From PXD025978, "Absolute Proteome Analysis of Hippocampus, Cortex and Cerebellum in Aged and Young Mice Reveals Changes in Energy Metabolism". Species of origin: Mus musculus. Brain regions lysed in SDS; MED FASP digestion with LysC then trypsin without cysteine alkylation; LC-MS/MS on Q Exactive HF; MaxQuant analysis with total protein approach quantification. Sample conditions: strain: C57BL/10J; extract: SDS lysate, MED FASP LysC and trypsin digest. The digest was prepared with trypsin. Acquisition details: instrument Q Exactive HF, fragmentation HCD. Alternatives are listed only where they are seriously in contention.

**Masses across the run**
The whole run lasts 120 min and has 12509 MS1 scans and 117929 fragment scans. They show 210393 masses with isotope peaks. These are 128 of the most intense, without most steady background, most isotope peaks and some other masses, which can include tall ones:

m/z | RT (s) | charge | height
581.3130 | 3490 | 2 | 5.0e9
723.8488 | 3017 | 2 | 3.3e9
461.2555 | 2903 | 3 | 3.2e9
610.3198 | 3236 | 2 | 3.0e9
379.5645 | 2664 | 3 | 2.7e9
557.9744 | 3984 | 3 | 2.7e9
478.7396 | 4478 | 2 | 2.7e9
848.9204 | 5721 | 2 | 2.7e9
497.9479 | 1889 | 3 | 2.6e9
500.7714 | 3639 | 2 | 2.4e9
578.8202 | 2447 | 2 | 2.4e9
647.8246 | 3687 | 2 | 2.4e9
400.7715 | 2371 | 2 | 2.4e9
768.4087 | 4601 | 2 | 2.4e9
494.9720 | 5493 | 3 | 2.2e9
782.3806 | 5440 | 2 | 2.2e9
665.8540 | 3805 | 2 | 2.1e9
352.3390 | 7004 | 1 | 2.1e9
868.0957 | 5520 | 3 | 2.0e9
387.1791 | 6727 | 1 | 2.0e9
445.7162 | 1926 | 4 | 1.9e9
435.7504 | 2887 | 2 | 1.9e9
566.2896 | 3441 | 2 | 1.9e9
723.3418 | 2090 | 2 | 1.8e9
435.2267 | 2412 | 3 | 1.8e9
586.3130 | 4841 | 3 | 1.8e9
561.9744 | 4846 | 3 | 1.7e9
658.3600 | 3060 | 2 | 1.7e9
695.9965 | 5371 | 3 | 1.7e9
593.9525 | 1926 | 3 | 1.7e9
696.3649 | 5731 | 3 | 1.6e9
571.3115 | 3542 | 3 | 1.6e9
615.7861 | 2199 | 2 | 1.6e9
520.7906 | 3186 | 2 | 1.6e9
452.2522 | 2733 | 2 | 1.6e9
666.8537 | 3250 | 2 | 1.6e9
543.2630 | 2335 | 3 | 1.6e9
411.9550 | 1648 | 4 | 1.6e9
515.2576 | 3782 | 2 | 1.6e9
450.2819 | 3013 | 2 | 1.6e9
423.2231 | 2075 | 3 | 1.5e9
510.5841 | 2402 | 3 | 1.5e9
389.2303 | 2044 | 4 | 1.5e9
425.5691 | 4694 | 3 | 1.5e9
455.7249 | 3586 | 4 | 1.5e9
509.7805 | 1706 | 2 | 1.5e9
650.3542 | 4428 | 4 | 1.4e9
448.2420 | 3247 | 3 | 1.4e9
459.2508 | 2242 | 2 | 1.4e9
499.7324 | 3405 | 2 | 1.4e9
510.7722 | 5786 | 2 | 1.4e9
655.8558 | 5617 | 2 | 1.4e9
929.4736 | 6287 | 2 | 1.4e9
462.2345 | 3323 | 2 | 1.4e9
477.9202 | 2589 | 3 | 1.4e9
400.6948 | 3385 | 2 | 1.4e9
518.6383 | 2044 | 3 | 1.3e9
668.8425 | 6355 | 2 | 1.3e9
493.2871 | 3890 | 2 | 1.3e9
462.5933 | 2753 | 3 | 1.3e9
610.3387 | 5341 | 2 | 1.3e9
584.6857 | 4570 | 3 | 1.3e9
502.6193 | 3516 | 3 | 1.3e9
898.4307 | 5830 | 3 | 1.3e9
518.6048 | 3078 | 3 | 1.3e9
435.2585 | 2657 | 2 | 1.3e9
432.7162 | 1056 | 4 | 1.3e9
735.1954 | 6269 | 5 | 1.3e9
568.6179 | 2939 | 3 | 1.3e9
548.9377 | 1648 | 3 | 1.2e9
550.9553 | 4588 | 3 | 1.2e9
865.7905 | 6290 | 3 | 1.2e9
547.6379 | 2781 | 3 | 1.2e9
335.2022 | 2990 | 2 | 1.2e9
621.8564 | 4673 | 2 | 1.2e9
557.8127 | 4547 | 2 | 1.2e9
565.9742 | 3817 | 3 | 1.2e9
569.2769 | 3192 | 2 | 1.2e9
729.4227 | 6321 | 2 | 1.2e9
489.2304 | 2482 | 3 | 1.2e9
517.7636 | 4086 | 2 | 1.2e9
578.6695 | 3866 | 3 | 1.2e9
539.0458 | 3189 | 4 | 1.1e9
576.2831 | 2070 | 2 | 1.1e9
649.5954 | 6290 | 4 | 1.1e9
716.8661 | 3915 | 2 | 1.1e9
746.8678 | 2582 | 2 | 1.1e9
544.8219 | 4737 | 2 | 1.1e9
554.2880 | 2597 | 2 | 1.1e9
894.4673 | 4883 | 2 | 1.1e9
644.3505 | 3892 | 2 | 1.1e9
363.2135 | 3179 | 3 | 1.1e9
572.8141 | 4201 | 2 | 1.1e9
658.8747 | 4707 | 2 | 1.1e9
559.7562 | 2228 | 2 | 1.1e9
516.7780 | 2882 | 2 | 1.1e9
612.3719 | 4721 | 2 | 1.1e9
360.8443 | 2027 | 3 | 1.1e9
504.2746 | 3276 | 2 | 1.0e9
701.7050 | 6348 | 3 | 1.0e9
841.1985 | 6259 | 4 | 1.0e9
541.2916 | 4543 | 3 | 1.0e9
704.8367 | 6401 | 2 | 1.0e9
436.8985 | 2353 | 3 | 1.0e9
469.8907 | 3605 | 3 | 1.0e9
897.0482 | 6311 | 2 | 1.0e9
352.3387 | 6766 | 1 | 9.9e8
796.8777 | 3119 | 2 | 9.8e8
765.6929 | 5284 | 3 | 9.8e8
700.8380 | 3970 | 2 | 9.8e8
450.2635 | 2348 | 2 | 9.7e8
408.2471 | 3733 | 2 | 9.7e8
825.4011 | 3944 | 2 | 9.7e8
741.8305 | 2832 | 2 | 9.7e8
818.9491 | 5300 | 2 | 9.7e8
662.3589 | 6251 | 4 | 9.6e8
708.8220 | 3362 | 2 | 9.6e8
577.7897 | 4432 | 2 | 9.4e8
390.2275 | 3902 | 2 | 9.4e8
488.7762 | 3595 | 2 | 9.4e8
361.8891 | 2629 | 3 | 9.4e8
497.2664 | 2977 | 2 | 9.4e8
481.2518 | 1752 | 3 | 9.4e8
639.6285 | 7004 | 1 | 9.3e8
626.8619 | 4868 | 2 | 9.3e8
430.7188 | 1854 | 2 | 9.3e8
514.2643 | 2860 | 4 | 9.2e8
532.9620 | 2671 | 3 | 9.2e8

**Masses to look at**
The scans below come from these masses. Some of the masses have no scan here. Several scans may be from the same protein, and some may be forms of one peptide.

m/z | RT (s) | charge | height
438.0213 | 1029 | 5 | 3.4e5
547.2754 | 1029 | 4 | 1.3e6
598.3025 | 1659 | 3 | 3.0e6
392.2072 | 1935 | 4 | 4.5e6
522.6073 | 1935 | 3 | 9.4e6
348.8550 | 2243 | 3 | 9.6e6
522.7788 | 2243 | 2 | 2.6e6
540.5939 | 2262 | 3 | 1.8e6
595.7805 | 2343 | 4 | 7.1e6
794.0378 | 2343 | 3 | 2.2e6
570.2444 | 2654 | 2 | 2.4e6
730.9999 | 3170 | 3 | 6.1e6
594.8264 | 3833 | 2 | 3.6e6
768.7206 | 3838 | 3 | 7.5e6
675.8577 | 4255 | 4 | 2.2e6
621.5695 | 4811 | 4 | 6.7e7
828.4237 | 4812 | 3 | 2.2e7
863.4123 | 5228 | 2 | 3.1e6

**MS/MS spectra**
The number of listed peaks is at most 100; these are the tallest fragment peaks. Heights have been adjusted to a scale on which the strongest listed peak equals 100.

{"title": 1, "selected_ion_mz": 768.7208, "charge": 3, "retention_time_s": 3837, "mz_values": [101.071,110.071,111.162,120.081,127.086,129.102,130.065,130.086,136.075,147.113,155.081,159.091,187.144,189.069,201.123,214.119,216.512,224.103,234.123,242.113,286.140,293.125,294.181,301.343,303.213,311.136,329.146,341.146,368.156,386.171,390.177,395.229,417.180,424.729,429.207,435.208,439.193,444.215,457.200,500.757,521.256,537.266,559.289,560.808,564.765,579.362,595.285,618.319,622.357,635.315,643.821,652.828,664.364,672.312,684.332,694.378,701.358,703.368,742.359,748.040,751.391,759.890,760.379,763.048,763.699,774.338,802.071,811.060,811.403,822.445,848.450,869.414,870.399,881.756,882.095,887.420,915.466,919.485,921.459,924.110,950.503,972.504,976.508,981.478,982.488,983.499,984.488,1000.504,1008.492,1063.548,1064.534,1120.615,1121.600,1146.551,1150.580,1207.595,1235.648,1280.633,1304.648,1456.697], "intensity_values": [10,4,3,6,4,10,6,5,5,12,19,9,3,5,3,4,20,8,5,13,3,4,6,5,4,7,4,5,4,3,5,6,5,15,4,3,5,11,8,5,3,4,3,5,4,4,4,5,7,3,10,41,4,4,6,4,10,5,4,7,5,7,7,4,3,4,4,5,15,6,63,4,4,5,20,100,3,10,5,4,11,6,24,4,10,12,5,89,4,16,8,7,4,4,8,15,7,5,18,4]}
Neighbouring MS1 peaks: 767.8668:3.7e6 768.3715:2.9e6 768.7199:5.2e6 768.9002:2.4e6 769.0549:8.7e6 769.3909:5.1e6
Annotated peaks: 147.11 y1; 294.18 y2; 395.23 y3; 622.36 y5; 848.45 y7; 424.73 y7 2+; 919.49 y8; 976.51 y9; 1063.55 y10; 1150.58 y11; 1207.60 y12; 1304.65 y13; 652.83 y13 2+; 701.36 b6; 887.42 b8; 444.22 b8 2+; 1000.50 b9; 500.76 b9 2+; 1456.70 b15; 129.10 y1-H2O; 130.09 y1-NH3; 643.82 y13-H2O 2+; 684.33 b6-NH3; 869.41 b8-H2O; 870.40 b8-NH3; 435.21 b8-H2O 2+; 982.49 b9-H2O; 187.14 a2; 972.50 a9; 763.05 p-NH3 3+; 127.09 int(PG-CO); 155.08 int(PG); 224.10 int(PGS-H2O); 242.11 int(PGS); 329.15 int(PGSS); 341.15 int(PEN); 101.07 Imm-Q; 120.08 Imm-F; 983.50 b9-H2O iso1
Call: LTRSQDADLPGSSGAPENLTFK (confidence 0.99)
From: Afadin (Afdn, Q9QZQ1)

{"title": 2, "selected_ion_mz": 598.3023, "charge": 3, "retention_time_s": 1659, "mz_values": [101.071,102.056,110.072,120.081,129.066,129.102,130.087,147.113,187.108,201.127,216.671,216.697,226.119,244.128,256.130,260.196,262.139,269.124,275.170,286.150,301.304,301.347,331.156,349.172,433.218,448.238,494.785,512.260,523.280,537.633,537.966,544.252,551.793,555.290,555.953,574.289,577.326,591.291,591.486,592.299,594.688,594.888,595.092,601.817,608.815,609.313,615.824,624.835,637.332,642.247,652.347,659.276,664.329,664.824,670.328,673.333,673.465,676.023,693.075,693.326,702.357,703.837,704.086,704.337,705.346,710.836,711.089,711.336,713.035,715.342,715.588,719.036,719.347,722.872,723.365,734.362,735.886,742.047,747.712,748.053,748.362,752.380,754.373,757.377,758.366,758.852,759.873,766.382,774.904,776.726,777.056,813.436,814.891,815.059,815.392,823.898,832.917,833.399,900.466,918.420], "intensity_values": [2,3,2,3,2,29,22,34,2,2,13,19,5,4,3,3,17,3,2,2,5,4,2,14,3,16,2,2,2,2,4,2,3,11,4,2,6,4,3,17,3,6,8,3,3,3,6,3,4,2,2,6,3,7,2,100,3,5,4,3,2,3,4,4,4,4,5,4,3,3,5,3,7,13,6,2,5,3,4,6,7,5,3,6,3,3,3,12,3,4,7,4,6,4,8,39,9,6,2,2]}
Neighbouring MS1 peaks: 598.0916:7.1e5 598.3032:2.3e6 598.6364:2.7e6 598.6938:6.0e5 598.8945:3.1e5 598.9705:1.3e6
Annotated peaks: 147.11 y1; 262.14 y2; 349.17 y3; 448.24 y4; 754.37 y13 2+; 555.29 y14 3+; 286.15 b2; 523.28 b8 2+; 551.79 b9 2+; 615.82 b10 2+; 673.33 b11 2+; 722.87 b12 2+; 766.38 b13 2+; 823.90 b14 2+; 129.10 y1-H2O; 130.09 y1-NH3; 244.13 y2-H2O; 331.16 y3-H2O; 269.12 b2-NH3; 813.44 b6-NH3; 900.47 b7-NH3; 664.33 b11-H2O 2+; 664.82 b11-NH3 2+; 757.38 b13-H2O 2+; 814.89 b14-H2O 2+; 815.39 b14-NH3 2+; 102.06 a1; 592.30 p-H2O 3+; 187.11 int(VS); 101.07 Imm-Q; 120.08 Imm-F
Call: ERQRLFSQGQDVSDK (confidence 0.99)
From: Afadin (Afdn, Q9QZQ1)

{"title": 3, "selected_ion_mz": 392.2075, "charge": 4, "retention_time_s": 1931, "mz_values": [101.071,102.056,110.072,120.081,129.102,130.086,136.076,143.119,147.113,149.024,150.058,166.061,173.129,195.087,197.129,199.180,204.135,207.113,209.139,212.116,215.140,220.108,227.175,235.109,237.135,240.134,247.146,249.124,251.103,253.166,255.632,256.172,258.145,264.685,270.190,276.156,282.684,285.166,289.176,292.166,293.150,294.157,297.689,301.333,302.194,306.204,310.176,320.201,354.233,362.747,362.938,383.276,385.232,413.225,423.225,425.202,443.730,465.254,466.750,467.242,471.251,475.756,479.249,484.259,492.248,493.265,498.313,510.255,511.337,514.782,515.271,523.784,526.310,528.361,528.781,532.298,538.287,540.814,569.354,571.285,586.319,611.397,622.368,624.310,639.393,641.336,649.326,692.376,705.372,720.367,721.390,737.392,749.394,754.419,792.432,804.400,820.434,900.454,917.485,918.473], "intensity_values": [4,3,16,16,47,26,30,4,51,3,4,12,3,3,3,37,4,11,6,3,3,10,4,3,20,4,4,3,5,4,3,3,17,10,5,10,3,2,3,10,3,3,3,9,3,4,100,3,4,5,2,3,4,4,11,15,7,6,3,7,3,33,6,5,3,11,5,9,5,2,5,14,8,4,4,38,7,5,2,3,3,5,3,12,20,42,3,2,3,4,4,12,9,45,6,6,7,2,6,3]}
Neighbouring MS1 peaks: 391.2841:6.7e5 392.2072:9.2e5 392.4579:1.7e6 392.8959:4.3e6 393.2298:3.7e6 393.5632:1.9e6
Annotated peaks: 147.11 y1; 276.16 y2; 423.23 y3; 212.12 y3 2+; 510.26 y4; 255.63 y4 2+; 237.14 b2; 294.16 b3; 310.18 b8 3+; 493.27 b9 2+; 528.78 b10 2+; 129.10 y1-H2O; 130.09 y1-NH3; 258.15 y2-H2O; 492.25 y4-H2O; 571.29 y10-H2O 2+; 484.26 b9-H2O 2+; 209.14 a2; 102.06 Imm-E; 110.07 Imm-H; 120.08 Imm-F; 136.08 Imm-Y
Call: VHGLYRTTGASFEK (confidence 0.90)
From: Secretory carrier-associated membrane protein 1 (Scamp1, Q8K021)

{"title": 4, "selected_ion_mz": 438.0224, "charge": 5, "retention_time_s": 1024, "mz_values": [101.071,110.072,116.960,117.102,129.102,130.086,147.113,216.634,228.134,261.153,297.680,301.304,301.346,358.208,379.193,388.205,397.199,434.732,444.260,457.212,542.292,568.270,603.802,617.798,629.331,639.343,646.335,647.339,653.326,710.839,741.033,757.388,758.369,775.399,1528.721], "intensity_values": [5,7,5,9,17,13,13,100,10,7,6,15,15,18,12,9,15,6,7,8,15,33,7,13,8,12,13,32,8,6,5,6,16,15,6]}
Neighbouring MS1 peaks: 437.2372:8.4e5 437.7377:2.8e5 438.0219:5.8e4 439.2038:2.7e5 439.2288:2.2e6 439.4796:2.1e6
Annotated peaks: 147.11 y1; 261.15 y3; 358.21 y4; 542.29 y6; 639.34 y7; 457.21 b4; 568.27 b10 2+; 617.80 b11 2+; 653.33 b12 2+; 129.10 y1-H2O; 130.09 y1-NH3; 101.07 Imm-Q; 110.07 Imm-H
Call: NRADHRSSPNVANQPPSPGGK (confidence 0.90)
From: Afadin (Afdn, Q9QZQ1)

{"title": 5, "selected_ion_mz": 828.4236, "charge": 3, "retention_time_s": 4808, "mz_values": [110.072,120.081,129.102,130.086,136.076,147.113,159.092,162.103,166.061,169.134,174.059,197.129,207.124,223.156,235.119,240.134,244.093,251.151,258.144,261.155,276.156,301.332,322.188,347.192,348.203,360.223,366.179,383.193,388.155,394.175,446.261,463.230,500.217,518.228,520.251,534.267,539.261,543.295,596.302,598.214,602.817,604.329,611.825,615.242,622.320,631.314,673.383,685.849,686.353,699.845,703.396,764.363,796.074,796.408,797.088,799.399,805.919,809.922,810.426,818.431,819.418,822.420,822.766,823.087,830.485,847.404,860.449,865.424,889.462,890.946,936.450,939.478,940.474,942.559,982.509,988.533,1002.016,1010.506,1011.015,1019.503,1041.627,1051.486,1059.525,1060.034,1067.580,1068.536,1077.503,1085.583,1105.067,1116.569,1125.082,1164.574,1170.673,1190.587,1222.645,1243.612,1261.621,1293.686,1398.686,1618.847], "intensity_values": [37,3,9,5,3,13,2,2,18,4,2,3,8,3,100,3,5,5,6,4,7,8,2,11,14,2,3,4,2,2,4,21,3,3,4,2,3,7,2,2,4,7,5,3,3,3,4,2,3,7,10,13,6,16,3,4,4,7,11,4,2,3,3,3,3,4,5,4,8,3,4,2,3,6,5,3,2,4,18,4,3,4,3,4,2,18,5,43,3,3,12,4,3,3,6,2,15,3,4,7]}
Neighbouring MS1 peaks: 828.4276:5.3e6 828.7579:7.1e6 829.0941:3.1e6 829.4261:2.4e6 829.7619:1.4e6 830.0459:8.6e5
Annotated peaks: 147.11 y1; 276.16 y2; 347.19 y3; 446.26 y4; 604.33 y6; 703.40 y7; 818.43 y8; 889.46 y9; 988.53 y10; 1085.58 y11; 543.30 y11 2+; 1222.65 y12; 611.83 y12 2+; 1293.69 y13; 1618.85 y16; 809.92 y16 2+; 860.45 y17 2+; 982.51 y19 2+; 1011.02 y20 2+; 235.12 b2; 348.20 b3; 129.10 y1-H2O; 130.09 y1-NH3; 258.14 y2-H2O; 1067.58 y11-H2O; 602.82 y12-H2O 2+; 1002.02 y20-H2O 2+; 847.40 b8-NH3; 1243.61 b12-NH3; 1010.51 b20-NH3 2+; 1060.03 b21-NH3 2+; 207.12 a2; 822.42 p-NH3 3+; 169.13 int(PV-CO); 197.13 int(PV); 223.16 int(HI-CO); 251.15 int(HI); 322.19 int(LAH); 383.19 int(PVAD); 534.27 int(PDLAH); 110.07 Imm-H; 120.08 Imm-F; 810.43 y16 2+ iso1
Call: PHINGPFTPDLAHPVADVGTVAEK via the M+1 peak (confidence 0.90)
Likely interfering peptide: NENQEVIGVAELVNK, 2+, precursor 828.43. Ions: 244.09 b2; 261.16 y2; 360.22 y3; 673.38 y6; 942.56 y9; 1041.63 y10; 1170.67 y11

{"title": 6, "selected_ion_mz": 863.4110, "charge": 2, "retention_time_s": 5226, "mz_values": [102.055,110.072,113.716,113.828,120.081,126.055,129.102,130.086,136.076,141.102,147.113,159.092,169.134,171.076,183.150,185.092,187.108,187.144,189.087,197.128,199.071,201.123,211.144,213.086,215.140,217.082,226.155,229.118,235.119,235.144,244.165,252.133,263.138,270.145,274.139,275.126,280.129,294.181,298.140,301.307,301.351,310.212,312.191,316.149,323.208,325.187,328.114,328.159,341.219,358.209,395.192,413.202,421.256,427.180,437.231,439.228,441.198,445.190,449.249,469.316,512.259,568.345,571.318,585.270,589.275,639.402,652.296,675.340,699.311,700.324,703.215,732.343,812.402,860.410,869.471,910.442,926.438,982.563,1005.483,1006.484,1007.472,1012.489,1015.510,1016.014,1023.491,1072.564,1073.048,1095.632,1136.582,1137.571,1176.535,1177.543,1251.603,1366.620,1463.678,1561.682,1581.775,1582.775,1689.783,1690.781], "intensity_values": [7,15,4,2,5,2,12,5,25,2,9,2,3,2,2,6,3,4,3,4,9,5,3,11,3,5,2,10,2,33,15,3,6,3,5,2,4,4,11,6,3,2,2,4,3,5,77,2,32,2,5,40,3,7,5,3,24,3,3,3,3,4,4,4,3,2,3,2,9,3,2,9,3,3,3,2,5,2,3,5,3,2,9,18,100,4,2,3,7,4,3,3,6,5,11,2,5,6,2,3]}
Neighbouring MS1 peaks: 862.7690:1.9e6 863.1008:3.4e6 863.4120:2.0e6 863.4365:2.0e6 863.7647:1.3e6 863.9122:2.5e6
Annotated peaks: 147.11 y1; 294.18 y2; 585.27 y5; 699.31 y6; 812.40 y7; 926.44 y8; 1023.49 y9; 1136.58 y10; 1251.60 y11; 1366.62 y12; 1463.68 y13; 732.34 y13 2+; 263.14 b2; 129.10 y1-H2O; 130.09 y1-NH3; 1005.48 y9-H2O; 1561.68 b14-H2O; 235.14 a2; 325.19 int(IPN); 328.11 int(PDD); 427.18 int(VPDD); 439.23 int(PNIN); 441.20 int(PDDI); 652.30 int(PDDIPN); 120.08 Imm-F; 136.08 Imm-Y
Call: YVPDDIPNINSTCFK (confidence 0.99)
From: Afadin (Afdn, Q9QZQ1)
Likely interfering peptide: ESVELPLTHPEYYEEMGIKPPK, 3+, precursor 862.77. Ions: 217.08 b2; 244.17 y2; 316.15 b3; 341.22 y3; 445.19 b4; 469.32 y4

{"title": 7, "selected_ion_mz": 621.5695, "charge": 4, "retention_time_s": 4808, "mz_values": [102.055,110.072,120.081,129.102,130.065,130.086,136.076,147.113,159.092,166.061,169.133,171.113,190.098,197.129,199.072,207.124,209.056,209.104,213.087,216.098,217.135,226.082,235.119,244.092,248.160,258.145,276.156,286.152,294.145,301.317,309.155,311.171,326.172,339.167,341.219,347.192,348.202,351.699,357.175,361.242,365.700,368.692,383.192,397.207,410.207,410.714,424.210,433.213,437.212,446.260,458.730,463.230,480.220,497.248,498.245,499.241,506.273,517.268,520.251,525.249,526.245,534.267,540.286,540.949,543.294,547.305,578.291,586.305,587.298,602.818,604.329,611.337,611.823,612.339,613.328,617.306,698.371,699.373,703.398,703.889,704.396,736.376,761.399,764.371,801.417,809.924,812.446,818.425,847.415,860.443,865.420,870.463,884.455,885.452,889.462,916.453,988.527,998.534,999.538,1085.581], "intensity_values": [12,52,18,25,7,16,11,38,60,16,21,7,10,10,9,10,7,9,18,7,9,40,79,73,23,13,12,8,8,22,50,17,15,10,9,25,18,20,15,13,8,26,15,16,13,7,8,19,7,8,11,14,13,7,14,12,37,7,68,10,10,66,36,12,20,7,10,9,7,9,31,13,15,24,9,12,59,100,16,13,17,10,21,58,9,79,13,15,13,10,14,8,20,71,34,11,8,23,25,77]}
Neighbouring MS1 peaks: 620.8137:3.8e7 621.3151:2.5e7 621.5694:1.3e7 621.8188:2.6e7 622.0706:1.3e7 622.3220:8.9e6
Annotated peaks: 147.11 y1; 276.16 y2; 347.19 y3; 446.26 y4; 547.31 y5; 604.33 y6; 703.40 y7; 818.43 y8; 889.46 y9; 988.53 y10; 1085.58 y11; 543.29 y11 2+; 611.82 y12 2+; 703.89 y14 2+; 761.40 y15 2+; 809.92 y16 2+; 540.29 y16 3+; 860.44 y17 2+; 235.12 b2; 348.20 b3; 736.38 b22 3+; 129.10 y1-H2O; 130.09 y1-NH3; 258.15 y2-H2O; 587.30 y6-NH3; 602.82 y12-H2O 2+; 801.42 y16-NH3 2+; 847.42 b8-NH3; 424.21 b8-NH3 2+; 207.12 a2; 326.17 int(PDL); 383.19 int(PVAD); 397.21 int(PDLA); 437.21 int(DLAH); 534.27 int(PDLAH); 102.06 Imm-E; 110.07 Imm-H; 120.08 Imm-F; 704.40 y14 2+ iso1
Call: PHINGPFTPDLAHPVADVGTVAEK via the M+1 peak (confidence 0.90)

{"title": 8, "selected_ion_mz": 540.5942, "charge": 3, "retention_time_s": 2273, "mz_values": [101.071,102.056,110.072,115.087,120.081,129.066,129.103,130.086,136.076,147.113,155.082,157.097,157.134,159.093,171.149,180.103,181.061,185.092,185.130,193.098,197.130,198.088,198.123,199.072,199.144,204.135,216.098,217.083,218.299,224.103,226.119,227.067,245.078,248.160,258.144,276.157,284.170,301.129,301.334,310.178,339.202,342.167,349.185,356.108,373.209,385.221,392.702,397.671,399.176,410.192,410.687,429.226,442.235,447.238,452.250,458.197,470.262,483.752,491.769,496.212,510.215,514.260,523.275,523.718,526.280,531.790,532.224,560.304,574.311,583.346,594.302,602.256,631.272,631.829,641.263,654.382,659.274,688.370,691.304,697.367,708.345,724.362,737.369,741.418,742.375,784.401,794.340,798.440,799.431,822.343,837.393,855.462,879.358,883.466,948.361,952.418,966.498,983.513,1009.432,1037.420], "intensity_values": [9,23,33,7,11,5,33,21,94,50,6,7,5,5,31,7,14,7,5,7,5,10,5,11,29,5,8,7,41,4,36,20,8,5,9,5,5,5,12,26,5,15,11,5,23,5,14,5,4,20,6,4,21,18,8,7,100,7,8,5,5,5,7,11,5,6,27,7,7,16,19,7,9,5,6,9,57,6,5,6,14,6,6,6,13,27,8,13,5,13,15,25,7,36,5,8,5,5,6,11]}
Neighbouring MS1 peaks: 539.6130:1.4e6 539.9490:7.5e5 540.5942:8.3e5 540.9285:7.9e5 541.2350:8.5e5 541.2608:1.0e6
Annotated peaks: 147.11 y1; 276.16 y2; 373.21 y3; 470.26 y4; 583.35 y5; 654.38 y6; 741.42 y7; 798.44 y8; 458.20 b4; 602.26 b6; 659.27 b7; 822.34 b8; 879.36 b9; 1037.42 b11; 129.10 y1-H2O; 130.09 y1-NH3; 258.14 y2-H2O; 452.25 y4-H2O; 641.26 b7-H2O; 510.22 b11-H2O 2+; 794.34 a8; 1009.43 a11; 198.09 int(GSA-H2O); 216.10 int(GSA); 102.06 Imm-E; 136.08 Imm-Y
Call: DRADGSGYGSALPPEK (confidence 0.99)
From: Afadin (Afdn, Q9QZQ1)

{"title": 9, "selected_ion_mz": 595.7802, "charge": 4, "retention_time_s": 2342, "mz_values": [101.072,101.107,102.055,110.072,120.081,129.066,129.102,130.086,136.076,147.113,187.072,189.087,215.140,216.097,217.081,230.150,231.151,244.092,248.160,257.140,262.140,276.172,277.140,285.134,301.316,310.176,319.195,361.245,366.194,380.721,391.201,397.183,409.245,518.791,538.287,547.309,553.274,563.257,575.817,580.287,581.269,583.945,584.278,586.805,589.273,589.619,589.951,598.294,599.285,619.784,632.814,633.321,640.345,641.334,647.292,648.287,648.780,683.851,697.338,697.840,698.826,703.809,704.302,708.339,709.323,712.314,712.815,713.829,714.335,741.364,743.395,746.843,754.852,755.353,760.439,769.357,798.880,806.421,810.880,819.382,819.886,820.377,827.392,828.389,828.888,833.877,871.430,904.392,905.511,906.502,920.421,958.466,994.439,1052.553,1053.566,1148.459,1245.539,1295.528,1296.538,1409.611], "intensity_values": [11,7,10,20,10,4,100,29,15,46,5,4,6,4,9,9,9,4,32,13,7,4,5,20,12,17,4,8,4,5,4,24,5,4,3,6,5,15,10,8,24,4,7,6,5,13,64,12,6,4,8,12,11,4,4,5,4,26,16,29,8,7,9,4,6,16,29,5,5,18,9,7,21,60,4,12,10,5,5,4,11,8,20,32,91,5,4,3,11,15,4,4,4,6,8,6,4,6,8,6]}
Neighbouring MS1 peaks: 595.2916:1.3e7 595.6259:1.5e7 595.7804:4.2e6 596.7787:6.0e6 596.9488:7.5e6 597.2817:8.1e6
Annotated peaks: 147.11 y1; 310.18 y2; 409.25 y3; 538.29 y4; 518.79 y9 2+; 575.82 y10 2+; 683.85 y12 2+; 741.36 y13 2+; 798.88 y14 2+; 827.39 y15 2+; 599.29 b5; 129.10 y1-H2O; 130.09 y1-NH3; 397.18 b3-H2O; 581.27 b5-H2O; 709.32 b6-H2O; 102.06 a1; 101.07 Imm-Q; 101.11 Imm-K; 136.08 Imm-Y
Call: EERPSQGDDSENSRLAAEVYK (confidence 0.99)
From: Afadin (Afdn, Q9QZQ1)

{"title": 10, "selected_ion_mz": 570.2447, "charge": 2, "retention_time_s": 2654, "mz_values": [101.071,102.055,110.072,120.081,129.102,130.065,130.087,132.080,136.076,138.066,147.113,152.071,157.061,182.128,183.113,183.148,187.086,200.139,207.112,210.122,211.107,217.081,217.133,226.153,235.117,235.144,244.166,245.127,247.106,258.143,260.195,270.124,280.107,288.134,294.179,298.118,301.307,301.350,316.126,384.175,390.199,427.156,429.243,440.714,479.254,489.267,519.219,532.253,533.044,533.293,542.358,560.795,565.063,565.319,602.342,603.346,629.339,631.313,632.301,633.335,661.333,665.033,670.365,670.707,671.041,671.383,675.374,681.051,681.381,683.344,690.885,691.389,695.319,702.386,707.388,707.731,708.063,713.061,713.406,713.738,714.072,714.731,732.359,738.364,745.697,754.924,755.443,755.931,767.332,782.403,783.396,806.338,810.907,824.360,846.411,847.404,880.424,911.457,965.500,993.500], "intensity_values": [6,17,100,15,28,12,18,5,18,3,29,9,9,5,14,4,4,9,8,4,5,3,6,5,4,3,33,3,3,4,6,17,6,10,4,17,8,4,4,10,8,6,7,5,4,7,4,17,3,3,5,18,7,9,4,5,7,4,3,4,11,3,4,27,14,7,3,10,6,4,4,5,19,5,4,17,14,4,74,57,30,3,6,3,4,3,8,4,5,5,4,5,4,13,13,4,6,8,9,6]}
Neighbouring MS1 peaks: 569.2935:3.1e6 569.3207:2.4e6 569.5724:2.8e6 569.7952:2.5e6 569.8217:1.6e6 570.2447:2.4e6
Annotated peaks: 147.11 y1; 244.17 y2; 429.24 y4; 532.25 y5; 695.32 y6; 824.36 y7; 316.13 b2; 129.10 y1-H2O; 130.09 y1-NH3; 226.15 y2-H2O; 298.12 b2-H2O; 427.16 b3-H2O; 102.06 a1; 288.13 a2; 101.07 Imm-Q; 136.08 Imm-Y
Call: EWEYCGQPK (confidence 0.99)
From: Peptidyl-tRNA hydrolase 2, mitochondrial (Ptrh2, Q8R2Y8)

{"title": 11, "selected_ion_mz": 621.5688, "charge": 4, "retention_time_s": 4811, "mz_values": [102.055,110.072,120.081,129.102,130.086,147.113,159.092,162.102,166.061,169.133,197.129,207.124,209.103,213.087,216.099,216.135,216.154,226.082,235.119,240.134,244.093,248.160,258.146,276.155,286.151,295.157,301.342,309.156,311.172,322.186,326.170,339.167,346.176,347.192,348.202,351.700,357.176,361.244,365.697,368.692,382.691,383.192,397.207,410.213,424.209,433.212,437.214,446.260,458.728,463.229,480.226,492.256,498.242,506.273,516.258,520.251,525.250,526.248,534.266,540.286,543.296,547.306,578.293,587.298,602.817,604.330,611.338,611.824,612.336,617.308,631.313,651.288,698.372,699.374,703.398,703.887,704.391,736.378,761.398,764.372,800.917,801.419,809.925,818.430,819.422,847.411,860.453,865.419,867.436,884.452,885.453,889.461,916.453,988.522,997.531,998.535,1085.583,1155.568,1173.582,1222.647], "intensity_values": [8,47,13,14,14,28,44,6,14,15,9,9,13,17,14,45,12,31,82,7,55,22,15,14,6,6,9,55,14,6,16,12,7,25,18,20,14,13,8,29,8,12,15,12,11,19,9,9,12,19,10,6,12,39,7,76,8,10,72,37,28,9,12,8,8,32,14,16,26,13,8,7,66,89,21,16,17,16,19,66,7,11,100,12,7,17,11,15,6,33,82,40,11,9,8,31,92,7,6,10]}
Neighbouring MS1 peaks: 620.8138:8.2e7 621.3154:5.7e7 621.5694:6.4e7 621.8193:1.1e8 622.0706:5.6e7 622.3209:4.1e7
Annotated peaks: 147.11 y1; 276.16 y2; 347.19 y3; 446.26 y4; 547.31 y5; 604.33 y6; 703.40 y7; 818.43 y8; 889.46 y9; 988.52 y10; 1085.58 y11; 543.30 y11 2+; 1222.65 y12; 611.82 y12 2+; 703.89 y14 2+; 761.40 y15 2+; 809.93 y16 2+; 540.29 y16 3+; 860.45 y17 2+; 235.12 b2; 348.20 b3; 736.38 b22 3+; 129.10 y1-H2O; 130.09 y1-NH3; 258.15 y2-H2O; 587.30 y6-NH3; 602.82 y12-H2O 2+; 800.92 y16-H2O 2+; 801.42 y16-NH3 2+; 847.41 b8-NH3; 424.21 b8-NH3 2+; 207.12 a2; 322.19 int(LAH); 326.17 int(PDL); 346.18 int(PFT); 383.19 int(PVAD); 397.21 int(PDLA); 437.21 int(DLAH); 534.27 int(PDLAH); 102.06 Imm-E; 110.07 Imm-H; 120.08 Imm-F; 704.39 y14 2+ iso1
Call: PHINGPFTPDLAHPVADVGTVAEK via the M+1 peak (confidence 0.90)

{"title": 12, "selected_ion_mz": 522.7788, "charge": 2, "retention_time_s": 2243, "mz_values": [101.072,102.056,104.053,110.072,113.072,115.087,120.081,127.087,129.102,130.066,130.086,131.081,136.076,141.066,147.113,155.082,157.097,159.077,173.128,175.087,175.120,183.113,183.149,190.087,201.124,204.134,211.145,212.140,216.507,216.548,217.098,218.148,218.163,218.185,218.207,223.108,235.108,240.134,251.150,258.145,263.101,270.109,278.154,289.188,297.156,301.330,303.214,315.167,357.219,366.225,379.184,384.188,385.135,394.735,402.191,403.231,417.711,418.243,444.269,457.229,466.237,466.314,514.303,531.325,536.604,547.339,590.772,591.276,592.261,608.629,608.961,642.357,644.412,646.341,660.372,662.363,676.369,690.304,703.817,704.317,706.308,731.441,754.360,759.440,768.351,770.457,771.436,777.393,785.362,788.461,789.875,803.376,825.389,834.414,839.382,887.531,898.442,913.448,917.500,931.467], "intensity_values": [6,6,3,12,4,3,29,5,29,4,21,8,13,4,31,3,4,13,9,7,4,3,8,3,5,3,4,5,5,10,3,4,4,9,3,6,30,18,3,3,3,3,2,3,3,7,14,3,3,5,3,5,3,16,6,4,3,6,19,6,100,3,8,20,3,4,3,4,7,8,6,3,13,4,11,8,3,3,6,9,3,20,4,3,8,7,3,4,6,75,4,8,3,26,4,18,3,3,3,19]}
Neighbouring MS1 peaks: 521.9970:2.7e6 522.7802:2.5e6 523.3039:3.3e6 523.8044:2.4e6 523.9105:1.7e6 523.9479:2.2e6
Annotated peaks: 147.11 y1; 278.15 y2; 547.34 y4; 662.36 y5; 777.39 y6; 834.41 y7; 417.71 y7 2+; 931.47 y8; 466.24 y8 2+; 211.15 b2; 898.44 b8; 129.10 y1-H2O; 130.09 y1-NH3; 913.45 y8-H2O; 457.23 y8-H2O 2+; 183.15 a2; 270.11 int(PGD); 385.14 int(PGDD); 104.05 Imm-M
Call: LPGDDRLMK (confidence 0.99)
From: Afadin (Afdn, Q9QZQ1)
Likely interfering peptide: GTVGSILDRK, 2+, precursor 523.30. Ions: 159.08 b2; 258.15 b3; 303.21 y2; 315.17 b4; 418.24 y3; 531.33 y4; 644.41 y5; 731.44 y6; 788.46 y7; 887.53 y8

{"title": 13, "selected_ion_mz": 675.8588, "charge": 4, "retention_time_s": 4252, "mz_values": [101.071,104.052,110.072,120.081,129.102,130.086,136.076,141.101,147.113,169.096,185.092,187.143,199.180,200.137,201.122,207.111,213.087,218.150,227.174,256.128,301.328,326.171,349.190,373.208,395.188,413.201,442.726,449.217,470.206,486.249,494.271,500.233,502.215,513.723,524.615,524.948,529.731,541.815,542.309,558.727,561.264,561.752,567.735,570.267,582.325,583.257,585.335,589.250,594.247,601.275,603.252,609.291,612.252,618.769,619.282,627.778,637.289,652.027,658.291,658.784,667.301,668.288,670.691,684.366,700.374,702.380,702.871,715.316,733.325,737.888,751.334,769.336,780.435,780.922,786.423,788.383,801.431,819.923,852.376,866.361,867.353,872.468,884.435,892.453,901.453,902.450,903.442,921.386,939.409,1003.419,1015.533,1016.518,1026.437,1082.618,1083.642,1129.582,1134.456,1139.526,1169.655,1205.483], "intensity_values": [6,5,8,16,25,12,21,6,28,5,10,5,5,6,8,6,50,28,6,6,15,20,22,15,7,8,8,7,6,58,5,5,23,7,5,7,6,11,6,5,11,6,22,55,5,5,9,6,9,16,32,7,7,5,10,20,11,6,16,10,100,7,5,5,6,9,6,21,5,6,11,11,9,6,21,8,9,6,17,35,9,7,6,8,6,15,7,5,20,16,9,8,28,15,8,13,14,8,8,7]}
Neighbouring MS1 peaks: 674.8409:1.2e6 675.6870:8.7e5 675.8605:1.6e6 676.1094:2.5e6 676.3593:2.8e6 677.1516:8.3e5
Annotated peaks: 147.11 y1; 373.21 y3; 801.43 y7; 872.47 y8; 1082.62 y10; 541.82 y10 2+; 1169.66 y11; 585.34 y11 2+; 702.38 y13 2+; 737.89 y14 2+; 786.42 y15 2+; 524.62 y15 3+; 902.45 b8; 1015.53 b9; 1129.58 b10; 129.10 y1-H2O; 130.09 y1-NH3; 884.44 b8-H2O; 442.73 b8-H2O 2+; 101.07 Imm-Q; 104.05 Imm-M; 120.08 Imm-F; 524.95 y15 3+ iso1
Call: LGQMRSQTLNPASFSPLATQAKPEK (confidence 0.90)
From: Afadin (Afdn, Q9QZQ1)

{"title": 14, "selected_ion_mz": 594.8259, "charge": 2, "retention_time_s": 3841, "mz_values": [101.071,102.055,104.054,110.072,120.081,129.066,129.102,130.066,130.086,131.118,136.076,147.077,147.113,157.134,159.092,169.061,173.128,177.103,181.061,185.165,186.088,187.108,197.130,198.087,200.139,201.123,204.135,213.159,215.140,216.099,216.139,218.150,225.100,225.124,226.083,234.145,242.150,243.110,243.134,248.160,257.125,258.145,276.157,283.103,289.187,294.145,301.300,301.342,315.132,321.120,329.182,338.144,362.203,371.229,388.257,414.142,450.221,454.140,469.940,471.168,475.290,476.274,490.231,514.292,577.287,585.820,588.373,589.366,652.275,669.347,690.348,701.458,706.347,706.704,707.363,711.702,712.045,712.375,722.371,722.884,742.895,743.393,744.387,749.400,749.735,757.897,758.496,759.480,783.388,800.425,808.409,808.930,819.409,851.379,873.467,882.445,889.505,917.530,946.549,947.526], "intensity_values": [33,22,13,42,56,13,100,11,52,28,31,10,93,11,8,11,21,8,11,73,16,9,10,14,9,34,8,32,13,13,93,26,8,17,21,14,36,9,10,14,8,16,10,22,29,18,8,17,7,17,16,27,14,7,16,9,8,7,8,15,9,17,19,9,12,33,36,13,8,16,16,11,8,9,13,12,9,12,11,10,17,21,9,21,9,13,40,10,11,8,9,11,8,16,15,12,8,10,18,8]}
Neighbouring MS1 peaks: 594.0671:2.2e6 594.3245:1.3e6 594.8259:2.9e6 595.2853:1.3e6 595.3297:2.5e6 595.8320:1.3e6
Annotated peaks: 147.11 y1; 218.15 y2; 289.19 y3; 388.26 y4; 588.37 y6; 701.46 y7; 946.55 y10; 243.11 b2; 129.10 y1-H2O; 130.09 y1-NH3; 200.14 y2-H2O; 201.12 y2-NH3; 371.23 y4-NH3; 225.10 b2-H2O; 226.08 b2-NH3; 283.10 b3-NH3; 414.14 b4-NH3; 471.17 b5-NH3; 783.39 b8-H2O; 882.45 b9-H2O; 101.07 a1; 585.82 p-H2O 2+; 242.15 int(VAA); 258.15 int(GLS); 104.05 Imm-M
Call: QNGMGLSIVAAK (confidence 0.99)
From: Afadin (Afdn, Q9QZQ1)

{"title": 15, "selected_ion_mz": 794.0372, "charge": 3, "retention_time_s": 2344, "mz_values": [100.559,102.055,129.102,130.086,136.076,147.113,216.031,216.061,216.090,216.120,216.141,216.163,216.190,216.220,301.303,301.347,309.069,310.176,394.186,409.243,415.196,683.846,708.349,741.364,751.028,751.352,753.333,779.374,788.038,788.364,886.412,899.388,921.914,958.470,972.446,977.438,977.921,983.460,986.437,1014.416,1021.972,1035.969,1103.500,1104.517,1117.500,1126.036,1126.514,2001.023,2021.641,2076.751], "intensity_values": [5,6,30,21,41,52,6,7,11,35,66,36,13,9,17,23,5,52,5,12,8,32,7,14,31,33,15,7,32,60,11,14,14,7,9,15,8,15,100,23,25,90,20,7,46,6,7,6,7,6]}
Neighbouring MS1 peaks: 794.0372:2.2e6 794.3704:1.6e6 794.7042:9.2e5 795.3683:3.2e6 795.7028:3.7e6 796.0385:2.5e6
Same neutral mass as scan 9, at another charge and at about the same time. Recurring here: that scan's y1, y2, y3, y12 2+ and y13 2+.
Annotated peaks: 147.11 y1; 310.18 y2; 409.24 y3; 683.85 y12 2+; 741.36 y13 2+; 983.46 y18 2+; 1126.04 y20 2+; 751.03 y20 3+; 415.20 b3; 899.39 b8; 1014.42 b9; 921.91 b17 2+; 986.44 b18 2+; 1035.97 b19 2+; 1117.50 b20 2+; 129.10 y1-H2O; 130.09 y1-NH3; 977.44 b18-H2O 2+; 977.92 b18-NH3 2+; 102.06 a1; 788.04 p-H2O 3+; 788.36 p-NH3 3+; 136.08 Imm-Y
Call: EERPSQGDDSENSRLAAEVYK (confidence 0.90)
From: Afadin (Afdn, Q9QZQ1)

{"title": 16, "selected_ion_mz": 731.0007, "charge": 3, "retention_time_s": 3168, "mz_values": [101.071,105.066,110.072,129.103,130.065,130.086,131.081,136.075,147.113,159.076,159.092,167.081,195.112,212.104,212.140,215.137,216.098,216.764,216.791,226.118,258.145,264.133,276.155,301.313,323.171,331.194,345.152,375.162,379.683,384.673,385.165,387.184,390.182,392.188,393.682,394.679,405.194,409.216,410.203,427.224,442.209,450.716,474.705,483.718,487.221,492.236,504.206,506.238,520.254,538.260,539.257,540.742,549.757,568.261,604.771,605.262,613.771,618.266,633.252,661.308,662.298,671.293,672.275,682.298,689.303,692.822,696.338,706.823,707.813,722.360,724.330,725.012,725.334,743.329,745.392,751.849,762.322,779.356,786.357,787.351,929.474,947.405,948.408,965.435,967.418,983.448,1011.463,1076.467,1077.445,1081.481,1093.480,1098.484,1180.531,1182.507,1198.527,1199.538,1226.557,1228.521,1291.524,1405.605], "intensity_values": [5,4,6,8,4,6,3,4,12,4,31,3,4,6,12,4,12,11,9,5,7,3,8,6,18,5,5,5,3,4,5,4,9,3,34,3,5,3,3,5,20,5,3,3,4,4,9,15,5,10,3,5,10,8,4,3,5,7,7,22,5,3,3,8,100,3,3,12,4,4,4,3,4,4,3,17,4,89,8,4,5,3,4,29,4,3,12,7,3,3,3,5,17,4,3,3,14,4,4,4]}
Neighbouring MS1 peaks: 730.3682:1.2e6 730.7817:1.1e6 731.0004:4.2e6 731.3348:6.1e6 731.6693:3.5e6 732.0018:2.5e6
Annotated peaks: 147.11 y1; 276.16 y2; 405.19 y3; 568.26 y4; 682.30 y5; 779.36 y6; 390.18 y6 2+; 965.44 y7; 1180.53 y9; 751.85 y12 2+; 216.10 b2; 487.22 b4; 618.27 b5; 689.30 b6; 345.15 b6 2+; 786.36 b7; 393.68 b7 2+; 442.21 b8 2+; 1011.46 b9; 506.24 b9 2+; 549.76 b10 2+; 1226.56 b11; 706.82 b12 2+; 129.10 y1-H2O; 130.09 y1-NH3; 258.15 y2-H2O; 387.18 y3-H2O; 762.32 y6-NH3; 948.41 y7-NH3; 474.71 y7-NH3 2+; 1076.47 y8-NH3; 743.33 y12-NH3 2+; 671.29 b6-H2O; 672.28 b6-NH3; 384.67 b7-H2O 2+; 385.17 b7-NH3 2+; 1081.48 b10-NH3; 540.74 b10-H2O 2+; 604.77 b11-H2O 2+; 605.26 b11-NH3 2+; 661.31 a6; 725.33 p-NH3 3+; 195.11 int(PP); 212.10 int(PN); 226.12 int(PQ); 323.17 int(PPQ); 410.20 int(PPQS); 504.21 int(PNYE); 538.26 int(PPQSQ); 633.25 int(PNYEE); 101.07 Imm-Q; 136.08 Imm-Y; 159.09 Imm-W
Call: SQDRMAPPQSQWPNYEEK (confidence 0.99)
From: Afadin (Afdn, Q9QZQ1)

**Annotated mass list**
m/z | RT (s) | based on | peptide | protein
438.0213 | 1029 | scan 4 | NRADHRSSPNVANQPPSPGGK | Afdn
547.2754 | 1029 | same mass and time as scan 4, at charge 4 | NRADHRSSPNVANQPPSPGGK | Afdn
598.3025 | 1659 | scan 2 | ERQRLFSQGQDVSDK | Afdn
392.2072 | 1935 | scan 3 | VHGLYRTTGASFEK | Scamp1
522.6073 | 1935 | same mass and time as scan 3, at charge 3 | VHGLYRTTGASFEK | Scamp1
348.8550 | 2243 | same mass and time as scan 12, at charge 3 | LPGDDRLMK | Afdn
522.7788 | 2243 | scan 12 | LPGDDRLMK | Afdn
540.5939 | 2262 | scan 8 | DRADGSGYGSALPPEK | Afdn
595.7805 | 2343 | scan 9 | EERPSQGDDSENSRLAAEVYK | Afdn
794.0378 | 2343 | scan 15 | EERPSQGDDSENSRLAAEVYK | Afdn
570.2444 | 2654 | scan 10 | EWEYCGQPK | Ptrh2
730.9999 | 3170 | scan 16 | SQDRMAPPQSQWPNYEEK | Afdn
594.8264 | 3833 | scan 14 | QNGMGLSIVAAK | Afdn
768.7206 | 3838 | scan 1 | LTRSQDADLPGSSGAPENLTFK | Afdn
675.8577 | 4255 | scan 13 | LGQMRSQTLNPASFSPLATQAKPEK | Afdn
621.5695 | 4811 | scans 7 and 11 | PHINGPFTPDLAHPVADVGTVAEK via the M+1 peak | -
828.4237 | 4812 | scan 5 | PHINGPFTPDLAHPVADVGTVAEK via the M+1 peak | -
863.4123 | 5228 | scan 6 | YVPDDIPNINSTCFK | Afdn

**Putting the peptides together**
- Scans 1, 2, 4, 6, 8, 9, 12, 13, 14, 15 and 16: 10 peptides of Afadin (Afdn, Q9QZQ1). These scans cover residues 184-204, 368-383, 858-872, 1015-1026, 1157-1186, 1238-1255, 1440-1464 and 1767-1803 of its 1820 residues.